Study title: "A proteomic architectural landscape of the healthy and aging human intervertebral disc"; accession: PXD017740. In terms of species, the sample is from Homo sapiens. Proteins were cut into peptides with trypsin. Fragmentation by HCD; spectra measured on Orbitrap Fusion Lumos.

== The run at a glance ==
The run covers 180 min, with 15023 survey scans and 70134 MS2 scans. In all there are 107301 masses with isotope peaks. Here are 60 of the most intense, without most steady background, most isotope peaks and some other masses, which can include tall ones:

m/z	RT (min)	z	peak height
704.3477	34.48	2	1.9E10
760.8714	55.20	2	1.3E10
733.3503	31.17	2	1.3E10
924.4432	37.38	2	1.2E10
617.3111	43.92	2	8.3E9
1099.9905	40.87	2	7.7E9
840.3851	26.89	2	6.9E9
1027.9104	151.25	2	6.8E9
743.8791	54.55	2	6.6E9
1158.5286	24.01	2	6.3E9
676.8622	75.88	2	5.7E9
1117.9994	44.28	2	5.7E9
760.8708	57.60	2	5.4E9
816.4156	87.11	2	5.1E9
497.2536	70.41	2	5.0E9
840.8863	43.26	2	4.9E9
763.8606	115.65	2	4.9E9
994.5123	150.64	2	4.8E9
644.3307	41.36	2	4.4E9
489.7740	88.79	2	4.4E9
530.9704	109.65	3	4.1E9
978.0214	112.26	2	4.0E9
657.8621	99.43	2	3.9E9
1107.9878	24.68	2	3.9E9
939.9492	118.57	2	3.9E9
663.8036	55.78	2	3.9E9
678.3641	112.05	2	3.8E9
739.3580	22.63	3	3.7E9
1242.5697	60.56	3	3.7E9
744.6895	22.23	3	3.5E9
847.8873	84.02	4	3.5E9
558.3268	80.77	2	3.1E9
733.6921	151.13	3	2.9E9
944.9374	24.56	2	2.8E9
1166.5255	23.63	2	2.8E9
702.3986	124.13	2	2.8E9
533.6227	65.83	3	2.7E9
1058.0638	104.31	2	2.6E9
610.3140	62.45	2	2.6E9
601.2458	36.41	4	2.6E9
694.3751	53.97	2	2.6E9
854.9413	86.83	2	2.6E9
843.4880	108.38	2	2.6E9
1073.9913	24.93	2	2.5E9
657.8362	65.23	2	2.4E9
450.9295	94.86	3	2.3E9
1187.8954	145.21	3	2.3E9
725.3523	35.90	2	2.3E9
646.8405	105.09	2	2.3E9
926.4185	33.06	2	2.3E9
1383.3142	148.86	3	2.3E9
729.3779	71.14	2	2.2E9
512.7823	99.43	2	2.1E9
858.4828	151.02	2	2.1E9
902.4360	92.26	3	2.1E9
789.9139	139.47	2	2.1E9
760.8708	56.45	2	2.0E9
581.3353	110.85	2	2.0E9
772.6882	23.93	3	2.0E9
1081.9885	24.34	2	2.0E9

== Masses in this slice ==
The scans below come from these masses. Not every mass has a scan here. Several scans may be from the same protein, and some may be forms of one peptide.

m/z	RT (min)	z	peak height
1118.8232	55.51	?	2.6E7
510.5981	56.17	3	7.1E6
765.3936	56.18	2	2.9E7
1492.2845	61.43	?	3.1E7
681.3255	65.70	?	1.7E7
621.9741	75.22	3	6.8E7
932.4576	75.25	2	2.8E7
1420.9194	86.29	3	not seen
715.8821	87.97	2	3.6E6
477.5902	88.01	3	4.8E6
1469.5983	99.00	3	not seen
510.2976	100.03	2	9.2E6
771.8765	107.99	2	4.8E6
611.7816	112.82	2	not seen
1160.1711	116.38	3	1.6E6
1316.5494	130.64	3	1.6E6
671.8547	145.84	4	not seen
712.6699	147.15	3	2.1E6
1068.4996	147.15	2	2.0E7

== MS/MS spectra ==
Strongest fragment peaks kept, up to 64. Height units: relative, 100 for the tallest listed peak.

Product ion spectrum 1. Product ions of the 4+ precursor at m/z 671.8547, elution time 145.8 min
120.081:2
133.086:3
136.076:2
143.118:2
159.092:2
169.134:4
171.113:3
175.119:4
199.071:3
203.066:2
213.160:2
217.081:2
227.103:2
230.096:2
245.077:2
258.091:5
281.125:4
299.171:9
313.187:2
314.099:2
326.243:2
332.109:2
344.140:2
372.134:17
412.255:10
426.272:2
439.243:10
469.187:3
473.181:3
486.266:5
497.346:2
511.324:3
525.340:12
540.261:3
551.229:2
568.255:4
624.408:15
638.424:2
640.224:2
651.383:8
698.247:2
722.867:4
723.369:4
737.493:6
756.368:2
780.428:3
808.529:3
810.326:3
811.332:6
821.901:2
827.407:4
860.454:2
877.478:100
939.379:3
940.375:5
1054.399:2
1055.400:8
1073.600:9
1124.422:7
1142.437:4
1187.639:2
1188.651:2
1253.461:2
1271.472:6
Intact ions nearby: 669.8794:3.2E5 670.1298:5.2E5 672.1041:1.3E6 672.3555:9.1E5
Candidate: VAQLIVIASDETPC[Carbamidomethyl]NPVPESYLIR
Est. probability: 0.99
Protein: Cartilage intermediate layer protein 1 (CILP, O75339)
Peak assignments:
- imm(Y), 136.076
- a2, 143.118
- b2, 171.113
- y1, 175.119
- int(ES-H2O), 199.071
- int(SD), 203.066
- int(IV), 213.160
- int(ES), 217.081
- int(PE), 227.103
- int(PC[Carbamidomethyl]-CO), 230.096
- int(DE), 245.077
- int(PC[Carbamidomethyl]), 258.091
- b3, 299.171
- int(AQL), 313.187
- int(SDE-H2O), 314.099
- int(LIV), 326.243
- int(SDE), 332.109
- int(PC[Carbamidomethyl]N), 372.134
- b4, 412.255
- int(AQLI), 426.272
- y7(2+), 439.243
- int(PC[Carbamidomethyl]NP), 469.187
- int(TPC[Carbamidomethyl]N), 473.181
- a5, 497.346
- b5, 525.340
- int(PC[Carbamidomethyl]NPV), 568.255
- b6, 624.408
- y5, 651.383
- y12(2+), 722.867
- y12(2+) isotope, 723.369
- b7, 737.493
- y6, 780.428
- b8, 808.529
- y7-NH3, 860.454
- y7, 877.478
- y9, 1073.600
- y10, 1187.639
- y10 isotope, 1188.651

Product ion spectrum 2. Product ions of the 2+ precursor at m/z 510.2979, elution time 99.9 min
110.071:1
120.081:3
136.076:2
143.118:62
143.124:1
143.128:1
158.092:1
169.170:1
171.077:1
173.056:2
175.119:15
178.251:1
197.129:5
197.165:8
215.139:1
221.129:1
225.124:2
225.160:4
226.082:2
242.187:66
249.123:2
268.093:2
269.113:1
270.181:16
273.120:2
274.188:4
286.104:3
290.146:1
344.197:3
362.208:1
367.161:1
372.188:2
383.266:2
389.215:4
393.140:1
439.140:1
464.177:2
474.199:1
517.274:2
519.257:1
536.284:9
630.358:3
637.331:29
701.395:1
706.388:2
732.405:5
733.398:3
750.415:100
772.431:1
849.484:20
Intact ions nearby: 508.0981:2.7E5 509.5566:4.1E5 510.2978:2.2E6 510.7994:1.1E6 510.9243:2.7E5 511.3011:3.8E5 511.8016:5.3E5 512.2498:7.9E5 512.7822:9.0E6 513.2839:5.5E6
Candidate: [Carbamidomethyl]-LVLTFVDR
Est. probability: 0.85
Protein: Cartilage intermediate layer protein 1 (CILP, O75339)
Peak assignments:
- imm(F), 120.081
- a1, 143.118
- y1-NH3, 158.092
- y1, 175.119
- int(LT-H2O), 197.129
- int(LT), 215.139
- int(TF-CO), 221.129
- a2, 242.187
- int(TF), 249.123
- b2, 270.181
- y2-NH3, 273.120
- y2, 290.146
- int(LTF-H2O), 344.197
- int(LTF), 362.208
- y3-NH3, 372.188
- b3, 383.266
- y3, 389.215
- y4-NH3, 519.257
- y4, 536.284
- y5, 637.331
- y6-H2O, 732.405
- y6, 750.415
- y7, 849.484

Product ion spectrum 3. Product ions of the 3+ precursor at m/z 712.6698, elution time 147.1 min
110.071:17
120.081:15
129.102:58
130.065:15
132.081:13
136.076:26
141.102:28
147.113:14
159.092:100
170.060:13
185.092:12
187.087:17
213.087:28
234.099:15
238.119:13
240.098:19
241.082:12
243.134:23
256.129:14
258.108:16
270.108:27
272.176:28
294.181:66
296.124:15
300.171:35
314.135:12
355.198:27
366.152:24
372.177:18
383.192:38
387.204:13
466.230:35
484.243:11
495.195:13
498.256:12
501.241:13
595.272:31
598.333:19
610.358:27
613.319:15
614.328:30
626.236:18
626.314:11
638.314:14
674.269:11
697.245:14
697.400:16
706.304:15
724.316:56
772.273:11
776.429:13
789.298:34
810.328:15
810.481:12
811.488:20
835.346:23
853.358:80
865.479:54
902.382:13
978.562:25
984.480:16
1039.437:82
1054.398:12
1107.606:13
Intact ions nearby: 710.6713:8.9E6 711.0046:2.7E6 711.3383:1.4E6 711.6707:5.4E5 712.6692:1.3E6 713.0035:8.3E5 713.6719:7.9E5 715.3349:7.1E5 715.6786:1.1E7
Candidate: LWSLNPDTGLWEEEGDFK
Est. probability: 0.99
Protein: Cartilage intermediate layer protein 1 (CILP, O75339)
Peak assignments:
- imm(F), 120.081
- y1-H2O, 129.102
- y1, 147.113
- imm(W), 159.092
- int(PD-CO), 185.092
- int(PD), 213.087
- a2, 272.176
- y2, 294.181
- int(PDT-H2O), 296.124
- b2, 300.171
- int(PDT), 314.135
- b3, 387.204
- y4, 466.230
- int(PDTGL), 484.243
- y5, 595.272
- b5, 614.328
- y6-H2O, 706.304
- y6, 724.316
- y7-H2O, 835.346
- y7, 853.358
- b9, 984.480
- y8, 1039.437

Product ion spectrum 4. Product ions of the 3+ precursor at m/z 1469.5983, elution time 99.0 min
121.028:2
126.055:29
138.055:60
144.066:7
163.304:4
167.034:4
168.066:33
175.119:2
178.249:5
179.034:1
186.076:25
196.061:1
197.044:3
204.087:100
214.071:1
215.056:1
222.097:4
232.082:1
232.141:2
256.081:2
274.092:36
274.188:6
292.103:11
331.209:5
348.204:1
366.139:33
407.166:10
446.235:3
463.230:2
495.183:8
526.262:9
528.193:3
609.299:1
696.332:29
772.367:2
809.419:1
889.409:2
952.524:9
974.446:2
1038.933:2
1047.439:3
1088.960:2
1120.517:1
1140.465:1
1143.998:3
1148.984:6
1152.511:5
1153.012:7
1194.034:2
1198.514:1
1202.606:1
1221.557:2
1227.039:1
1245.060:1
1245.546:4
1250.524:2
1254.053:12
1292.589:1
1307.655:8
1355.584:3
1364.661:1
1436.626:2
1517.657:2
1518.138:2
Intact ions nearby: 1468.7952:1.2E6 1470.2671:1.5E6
Candidate: LPHDC[Carbamidomethyl]FQNATNSFYYDVGR, glycosylated (about 2102 Da of glycan, composition uncertain), taking the precursor as the M+1 isotope peak
Est. probability: 0.90
Protein: Cartilage intermediate layer protein 1 (CILP, O75339)
Peak assignments:
- HexNAc fragment oxonium, 138.055
- HexNAc fragment oxonium, 144.066
- HexNAc-2H2O oxonium, 168.066
- y1, 175.119
- HexNAc-H2O oxonium, 186.076
- HexNAc oxonium, 204.087
- y2, 232.141
- y3, 331.209
- b3, 348.204
- HexHexNAc oxonium, 366.139
- y4, 446.235
- b4, 463.230
- Hex2HexNAc oxonium, 528.193
- y5, 609.299
- y6, 772.367
- y17-NH3(2+), 1038.933
- y17(2+), 1047.439
- y9, 1120.517
- Y0(2+), 1152.511
- Y0(2+) isotope, 1153.012
- y10, 1221.557
- Y1(2+), 1254.053
- y11, 1292.589
- Y2(2+), 1355.584
- Y3(2+), 1436.626
- y13-NH3, 1517.657

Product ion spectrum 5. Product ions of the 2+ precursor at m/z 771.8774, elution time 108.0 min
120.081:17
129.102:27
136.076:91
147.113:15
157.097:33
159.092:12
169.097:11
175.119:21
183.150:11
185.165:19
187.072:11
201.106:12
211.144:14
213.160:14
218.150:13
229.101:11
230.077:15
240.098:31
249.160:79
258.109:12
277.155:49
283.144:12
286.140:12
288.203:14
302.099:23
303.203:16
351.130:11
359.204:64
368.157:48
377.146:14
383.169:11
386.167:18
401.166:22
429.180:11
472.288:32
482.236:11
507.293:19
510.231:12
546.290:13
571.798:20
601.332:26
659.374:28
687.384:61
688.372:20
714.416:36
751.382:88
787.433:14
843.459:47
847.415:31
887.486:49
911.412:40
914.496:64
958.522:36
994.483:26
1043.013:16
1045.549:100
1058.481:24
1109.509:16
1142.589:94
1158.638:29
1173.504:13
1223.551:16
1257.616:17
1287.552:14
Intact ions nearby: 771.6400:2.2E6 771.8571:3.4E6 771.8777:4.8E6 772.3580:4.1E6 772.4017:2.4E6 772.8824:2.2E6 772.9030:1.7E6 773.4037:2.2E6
Candidate: VGEDPMAELEIPSR
Est. probability: 0.99
Protein: Cartilage intermediate layer protein 1 (CILP, O75339)
Peak assignments:
- a2, 129.102
- b2, 157.097
- y1, 175.119
- b3, 286.140
- int(GED), 302.099
- y3, 359.204
- b4, 401.166
- int(PMAE), 429.180
- y4, 472.288
- y10(2+), 571.798
- y5, 601.332
- y6, 714.416
- y7, 843.459
- y8, 914.496
- y10, 1142.589
- y11, 1257.616

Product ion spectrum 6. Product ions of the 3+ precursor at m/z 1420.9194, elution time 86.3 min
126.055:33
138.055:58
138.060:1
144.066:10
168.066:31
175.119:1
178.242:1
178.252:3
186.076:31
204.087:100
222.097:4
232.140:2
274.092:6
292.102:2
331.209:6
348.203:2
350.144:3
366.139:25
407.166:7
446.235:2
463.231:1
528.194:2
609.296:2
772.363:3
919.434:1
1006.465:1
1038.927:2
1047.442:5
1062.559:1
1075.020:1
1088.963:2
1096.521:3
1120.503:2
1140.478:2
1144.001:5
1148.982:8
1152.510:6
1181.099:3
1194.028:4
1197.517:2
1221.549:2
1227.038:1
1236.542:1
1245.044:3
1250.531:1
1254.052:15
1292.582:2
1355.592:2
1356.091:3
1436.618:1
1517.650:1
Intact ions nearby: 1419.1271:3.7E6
Candidate: LPHDC[Carbamidomethyl]FQN[Glycan:HexNAc5Hex4NeuAc1]ATNSFYYDVGR selected as M+2
Est. probability: 0.90
Protein: Cartilage intermediate layer protein 1 (CILP, O75339)
Peak assignments:
- HexNAc fragment oxonium, 138.055
- HexNAc fragment oxonium, 144.066
- HexNAc-2H2O oxonium, 168.066
- y1, 175.119
- HexNAc-H2O oxonium, 186.076
- HexNAc oxonium, 204.087
- y2, 232.140
- NeuAc-H2O oxonium, 274.092
- NeuAc oxonium, 292.102
- y3, 331.209
- b3, 348.203
- int(PHD), 350.144
- HexHexNAc oxonium, 366.139
- y4, 446.235
- b4, 463.231
- Hex2HexNAc oxonium, 528.194
- y5, 609.296
- y6, 772.363
- y7, 919.434
- y8, 1006.465
- y17-NH3(2+), 1038.927
- y17(2+), 1047.442
- y9, 1120.503
- Y0(2+), 1152.510
- y10, 1221.549
- Y1(2+), 1254.052
- y11, 1292.582
- Y2(2+), 1355.592
- Y2(2+) isotope, 1356.091
- Y3(2+), 1436.618
- y13-NH3, 1517.650

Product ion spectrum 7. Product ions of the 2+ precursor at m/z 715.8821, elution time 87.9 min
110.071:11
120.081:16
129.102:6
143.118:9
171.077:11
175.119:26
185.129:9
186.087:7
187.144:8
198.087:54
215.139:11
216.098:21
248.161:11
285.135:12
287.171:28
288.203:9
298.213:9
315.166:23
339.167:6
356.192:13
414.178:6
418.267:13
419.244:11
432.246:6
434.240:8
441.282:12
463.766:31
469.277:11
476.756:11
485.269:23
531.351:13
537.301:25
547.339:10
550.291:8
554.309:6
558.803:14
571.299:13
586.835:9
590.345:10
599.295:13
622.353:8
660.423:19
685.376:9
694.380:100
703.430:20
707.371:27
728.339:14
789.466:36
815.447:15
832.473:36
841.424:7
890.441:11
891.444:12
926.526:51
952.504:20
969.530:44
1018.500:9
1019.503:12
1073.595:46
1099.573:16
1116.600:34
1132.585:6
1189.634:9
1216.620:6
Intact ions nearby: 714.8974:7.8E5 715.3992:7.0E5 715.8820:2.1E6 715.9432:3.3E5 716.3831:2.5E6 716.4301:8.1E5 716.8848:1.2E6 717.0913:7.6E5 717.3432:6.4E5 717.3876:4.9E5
Candidate: GSAVFHEIK[Carbamyl]MLR
Est. probability: 0.90
Protein: Cartilage intermediate layer protein 1 (CILP, O75339)
Peak assignments:
- imm(H), 110.071
- imm(F), 120.081
- y1, 175.119
- b3-H2O, 198.087
- b3, 216.098
- int(FH), 285.135
- a4, 287.171
- y2, 288.203
- b4, 315.166
- int(FHE), 414.178
- y3, 419.244
- y7-NH3(2+), 476.756
- y7(2+), 485.269
- y8-NH3(2+), 550.291
- y8(2+), 558.803
- a6, 571.299
- y4, 590.345
- b6, 599.295
- y5, 703.430
- precursor-NH3(2+), 707.371
- b7, 728.339
- y6-NH3, 815.447
- y6, 832.473
- b8, 841.424
- y7-NH3, 952.504
- y7, 969.530
- y8-NH3, 1099.573
- y8, 1116.600

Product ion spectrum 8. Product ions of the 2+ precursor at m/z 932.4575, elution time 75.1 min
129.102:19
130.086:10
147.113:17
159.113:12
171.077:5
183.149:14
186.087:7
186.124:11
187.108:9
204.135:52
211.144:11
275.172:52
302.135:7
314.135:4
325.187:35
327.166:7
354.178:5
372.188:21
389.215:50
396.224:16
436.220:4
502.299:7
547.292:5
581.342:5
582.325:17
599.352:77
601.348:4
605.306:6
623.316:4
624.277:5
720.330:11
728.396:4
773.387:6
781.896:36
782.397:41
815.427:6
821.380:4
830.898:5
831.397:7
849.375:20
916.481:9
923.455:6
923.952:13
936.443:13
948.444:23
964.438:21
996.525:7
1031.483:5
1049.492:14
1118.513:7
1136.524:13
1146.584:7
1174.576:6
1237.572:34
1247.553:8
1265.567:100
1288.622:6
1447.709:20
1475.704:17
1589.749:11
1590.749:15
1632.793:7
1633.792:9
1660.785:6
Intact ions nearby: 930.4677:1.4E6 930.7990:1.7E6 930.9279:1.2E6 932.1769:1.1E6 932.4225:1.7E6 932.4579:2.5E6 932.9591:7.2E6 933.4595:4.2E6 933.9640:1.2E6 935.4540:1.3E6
Candidate: SVDFRDEVTSEPLNAGK
Est. probability: 0.99
Protein: Cartilage intermediate layer protein 1 (CILP, O75339)
Peak assignments:
- y1-H2O, 129.102
- y1-NH3, 130.086
- y1, 147.113
- a2, 159.113
- int(PL-CO), 183.149
- int(NA), 186.087
- y2-H2O, 186.124
- b2, 187.108
- y2, 204.135
- int(PL), 211.144
- y3, 275.172
- b3, 302.135
- int(SEP), 314.135
- int(PLN), 325.187
- y4-NH3, 372.188
- y4, 389.215
- int(PLNA), 396.224
- y5, 502.299
- y6-NH3, 582.325
- y6, 599.352
- b5, 605.306
- b11-H2O(2+), 624.277
- b6, 720.330
- y7, 728.396
- y14-NH3(2+), 773.387
- y14(2+), 781.896
- y14(2+) isotope, 782.397
- y8, 815.427
- a7, 821.380
- b15(2+), 830.898
- b15(2+) isotope, 831.397
- b7, 849.375
- y9, 916.481
- precursor-H2O(2+), 923.455
- precursor-NH3(2+), 923.952
- b8, 948.444
- b9-H2O, 1031.483
- b9, 1049.492
- b10-H2O, 1118.513
- b10, 1136.524
- a11, 1237.572
- b11-H2O, 1247.553
- b11, 1265.567
- a13, 1447.709
- b13, 1475.704
- b14, 1589.749
- b14 isotope, 1590.749
- a15, 1632.793
- a15 isotope, 1633.792
- b15, 1660.785

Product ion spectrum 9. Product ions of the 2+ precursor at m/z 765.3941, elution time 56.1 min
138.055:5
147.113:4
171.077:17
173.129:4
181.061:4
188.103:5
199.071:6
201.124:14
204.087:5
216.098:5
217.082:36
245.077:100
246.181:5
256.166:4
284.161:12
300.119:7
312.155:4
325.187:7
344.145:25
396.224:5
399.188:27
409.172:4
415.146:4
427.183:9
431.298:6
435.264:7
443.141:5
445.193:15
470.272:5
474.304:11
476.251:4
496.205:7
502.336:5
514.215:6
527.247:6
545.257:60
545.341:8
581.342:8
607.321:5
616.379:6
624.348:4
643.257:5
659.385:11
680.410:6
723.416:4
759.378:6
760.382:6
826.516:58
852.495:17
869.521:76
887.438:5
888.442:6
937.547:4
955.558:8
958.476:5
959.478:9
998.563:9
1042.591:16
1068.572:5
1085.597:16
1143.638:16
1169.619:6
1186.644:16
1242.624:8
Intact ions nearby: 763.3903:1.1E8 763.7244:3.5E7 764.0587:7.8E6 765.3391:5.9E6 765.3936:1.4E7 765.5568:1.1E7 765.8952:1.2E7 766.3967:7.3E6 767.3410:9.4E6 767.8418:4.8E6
Candidate: DEVTSEPLNAGK[Carbamyl]VK
Est. probability: 0.85
Protein: Cartilage intermediate layer protein 1 (CILP, O75339)
Peak assignments:
- y1, 147.113
- int(VT-CO), 173.129
- int(VT), 201.124
- a2, 217.082
- b2, 245.077
- y2, 246.181
- int(PLN), 325.187
- b3, 344.145
- int(PLNA), 396.224
- b4-H2O, 427.183
- y8(2+), 435.264
- b4, 445.193
- y4, 474.304
- b5-H2O, 514.215
- y5, 545.341
- int(PLNAGK[Carbamyl]), 624.348
- b6-H2O, 643.257
- y6, 659.385
- y8-NH3, 852.495
- y8, 869.521
- y9, 998.563
- y10-NH3, 1068.572
- y10, 1085.597
- y11-NH3, 1169.619
- y11, 1186.644

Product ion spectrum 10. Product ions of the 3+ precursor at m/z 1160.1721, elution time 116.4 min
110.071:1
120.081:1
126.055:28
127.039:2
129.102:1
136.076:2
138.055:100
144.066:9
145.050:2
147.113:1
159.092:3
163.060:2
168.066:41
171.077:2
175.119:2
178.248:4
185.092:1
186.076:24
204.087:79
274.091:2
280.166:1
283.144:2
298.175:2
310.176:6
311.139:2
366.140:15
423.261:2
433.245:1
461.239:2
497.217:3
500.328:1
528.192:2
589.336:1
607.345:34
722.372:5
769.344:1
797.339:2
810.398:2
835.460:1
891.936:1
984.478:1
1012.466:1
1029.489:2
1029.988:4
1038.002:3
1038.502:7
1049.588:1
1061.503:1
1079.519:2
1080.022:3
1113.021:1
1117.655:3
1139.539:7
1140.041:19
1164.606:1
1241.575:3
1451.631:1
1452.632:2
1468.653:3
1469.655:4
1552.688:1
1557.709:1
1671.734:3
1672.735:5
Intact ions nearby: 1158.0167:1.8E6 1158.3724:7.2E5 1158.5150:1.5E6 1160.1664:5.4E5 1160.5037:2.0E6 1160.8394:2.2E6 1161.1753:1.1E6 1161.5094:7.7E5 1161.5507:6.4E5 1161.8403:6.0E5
Candidate: YFWYHNDTLLDPSLYK, glycosylated (about 1404 Da of glycan, composition uncertain)
Est. probability: 0.90
Protein: Cartilage intermediate layer protein 1 (CILP, O75339)
Peak assignments:
- imm(H), 110.071
- imm(F), 120.081
- y1-H2O, 129.102
- imm(Y), 136.076
- HexNAc fragment oxonium, 138.055
- HexNAc fragment oxonium, 144.066
- y1, 147.113
- imm(W), 159.092
- HexNAc-2H2O oxonium, 168.066
- int(PS), 185.092
- HexNAc-H2O oxonium, 186.076
- HexNAc oxonium, 204.087
- int(PSL-H2O), 280.166
- a2, 283.144
- int(PSL), 298.175
- y2, 310.176
- b2, 311.139
- HexHexNAc oxonium, 366.140
- y3, 423.261
- int(PSLY), 461.239
- b3, 497.217
- Hex2HexNAc oxonium, 528.192
- y5-H2O, 589.336
- y5, 607.345
- y6, 722.372
- a5, 769.344
- b5, 797.339
- y7, 835.460
- Y0(2+), 1038.002
- Y0(2+) isotope, 1038.502
- y9, 1049.588
- Y1(2+), 1139.539
- y10, 1164.606
- b11-NH3, 1451.631
- b11-NH3 isotope, 1452.632
- b11, 1468.653
- b11 isotope, 1469.655

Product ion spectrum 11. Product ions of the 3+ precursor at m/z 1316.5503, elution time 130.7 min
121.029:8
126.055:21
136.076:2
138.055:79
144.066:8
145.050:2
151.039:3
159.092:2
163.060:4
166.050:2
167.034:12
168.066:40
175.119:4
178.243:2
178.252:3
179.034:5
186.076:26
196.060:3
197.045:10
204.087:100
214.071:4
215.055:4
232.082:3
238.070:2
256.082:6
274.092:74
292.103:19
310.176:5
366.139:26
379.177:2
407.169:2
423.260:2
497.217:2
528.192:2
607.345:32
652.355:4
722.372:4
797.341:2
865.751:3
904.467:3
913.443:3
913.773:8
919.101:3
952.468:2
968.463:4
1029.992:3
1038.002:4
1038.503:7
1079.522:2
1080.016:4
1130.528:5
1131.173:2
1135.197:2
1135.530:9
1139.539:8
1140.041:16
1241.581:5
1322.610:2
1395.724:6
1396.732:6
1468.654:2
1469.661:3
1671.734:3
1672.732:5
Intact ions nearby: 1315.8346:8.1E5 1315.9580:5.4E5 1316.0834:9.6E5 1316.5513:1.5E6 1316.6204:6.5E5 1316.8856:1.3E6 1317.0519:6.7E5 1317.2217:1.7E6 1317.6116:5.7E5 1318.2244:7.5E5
Candidate: YFWYHN[Glycan:HexNAc3Hex6NeuAc1]DTLLDPSLYK
Est. probability: 0.90
Protein: Cartilage intermediate layer protein 1 (CILP, O75339)
Peak assignments:
- imm(Y), 136.076
- HexNAc fragment oxonium, 138.055
- HexNAc fragment oxonium, 144.066
- imm(W), 159.092
- HexNAc-2H2O oxonium, 168.066
- HexNAc-H2O oxonium, 186.076
- HexNAc oxonium, 204.087
- NeuAc-H2O oxonium, 274.092
- NeuAc oxonium, 292.103
- y2, 310.176
- HexHexNAc oxonium, 366.139
- y3, 423.260
- b3, 497.217
- Hex2HexNAc oxonium, 528.192
- y5, 607.345
- y6, 722.372
- b5, 797.341
- Y0(2+), 1038.002
- Y0(2+) isotope, 1038.503
- Y1(2+), 1139.539
- Y1(2+) isotope, 1140.041
- b11, 1468.654
- b11 isotope, 1469.661

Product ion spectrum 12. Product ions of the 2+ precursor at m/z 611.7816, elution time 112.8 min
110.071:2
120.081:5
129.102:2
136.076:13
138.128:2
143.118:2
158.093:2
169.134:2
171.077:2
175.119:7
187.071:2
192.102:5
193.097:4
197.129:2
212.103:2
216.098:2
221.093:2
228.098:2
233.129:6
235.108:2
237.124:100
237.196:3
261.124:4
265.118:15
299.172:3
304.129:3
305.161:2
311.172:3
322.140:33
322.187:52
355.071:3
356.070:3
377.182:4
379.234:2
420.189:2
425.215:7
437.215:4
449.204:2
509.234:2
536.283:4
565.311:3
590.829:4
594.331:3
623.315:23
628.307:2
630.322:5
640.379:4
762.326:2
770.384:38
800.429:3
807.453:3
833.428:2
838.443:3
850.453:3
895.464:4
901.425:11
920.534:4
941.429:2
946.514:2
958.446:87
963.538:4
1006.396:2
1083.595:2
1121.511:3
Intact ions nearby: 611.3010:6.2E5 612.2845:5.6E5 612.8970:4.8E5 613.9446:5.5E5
Candidate: TYGMFSVDFR
Est. probability: 0.99
Protein: Cartilage intermediate layer protein 1 (CILP, O75339)
Peak assignments:
- imm(F), 120.081
- imm(Y), 136.076
- y1-NH3, 158.093
- y1, 175.119
- int(YG-CO), 193.097
- int(YG), 221.093
- int(FS), 235.108
- a2, 237.124
- b2, 265.118
- b3-H2O, 304.129
- y2-NH3, 305.161
- b3, 322.140
- y2, 322.187
- y6-NH3(2+), 377.182
- y3-NH3, 420.189
- y3, 437.215
- int(FSVD), 449.204
- y4, 536.283
- y5, 623.315
- y6, 770.384
- y7, 901.425
- y8, 958.446
- y9, 1121.511

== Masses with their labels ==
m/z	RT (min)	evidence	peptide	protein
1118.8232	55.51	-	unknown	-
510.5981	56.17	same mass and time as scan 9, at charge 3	DEVTSEPLNAGK[Carbamyl]VK	CILP
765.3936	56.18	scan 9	DEVTSEPLNAGK[Carbamyl]VK	CILP
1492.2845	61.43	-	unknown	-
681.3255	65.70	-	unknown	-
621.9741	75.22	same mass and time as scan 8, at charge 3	SVDFRDEVTSEPLNAGK	CILP
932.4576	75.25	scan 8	SVDFRDEVTSEPLNAGK	CILP
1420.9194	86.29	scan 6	LPHDC[Carbamidomethyl]FQN[Glycan:HexNAc5Hex4NeuAc1]ATNSFYYDVGR selected as M+2	CILP
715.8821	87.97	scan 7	GSAVFHEIK[Carbamyl]MLR	CILP
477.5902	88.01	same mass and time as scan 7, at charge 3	GSAVFHEIK[Carbamyl]MLR	CILP
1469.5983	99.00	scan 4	LPHDC[Carbamidomethyl]FQNATNSFYYDVGR with an N-glycan of about 2102 Da, composition not settled, taking the precursor as the M+1 isotope peak	CILP
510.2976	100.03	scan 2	[Carbamidomethyl]-LVLTFVDR	CILP
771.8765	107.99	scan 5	VGEDPMAELEIPSR	CILP
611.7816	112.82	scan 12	TYGMFSVDFR	CILP
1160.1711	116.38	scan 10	YFWYHNDTLLDPSLYK, glycosylated (about 1404 Da of glycan, composition uncertain)	CILP
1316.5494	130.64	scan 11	YFWYHN[Glycan:HexNAc3Hex6NeuAc1]DTLLDPSLYK	CILP
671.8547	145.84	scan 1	VAQLIVIASDETPC[Carbamidomethyl]NPVPESYLIR	CILP
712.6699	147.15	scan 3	LWSLNPDTGLWEEEGDFK	CILP
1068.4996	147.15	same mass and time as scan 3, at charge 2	LWSLNPDTGLWEEEGDFK	CILP

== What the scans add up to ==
- Scans 1, 2, 3, 4, 5, 6, 7, 8, 9, 10, 11 and 12: 10 peptides of Cartilage intermediate layer protein 1 (CILP, O75339). These scans cover residues 341-356, 389-431, 537-544, 561-572, 593-606, 656-679 and 698-715 of its 1184 residues.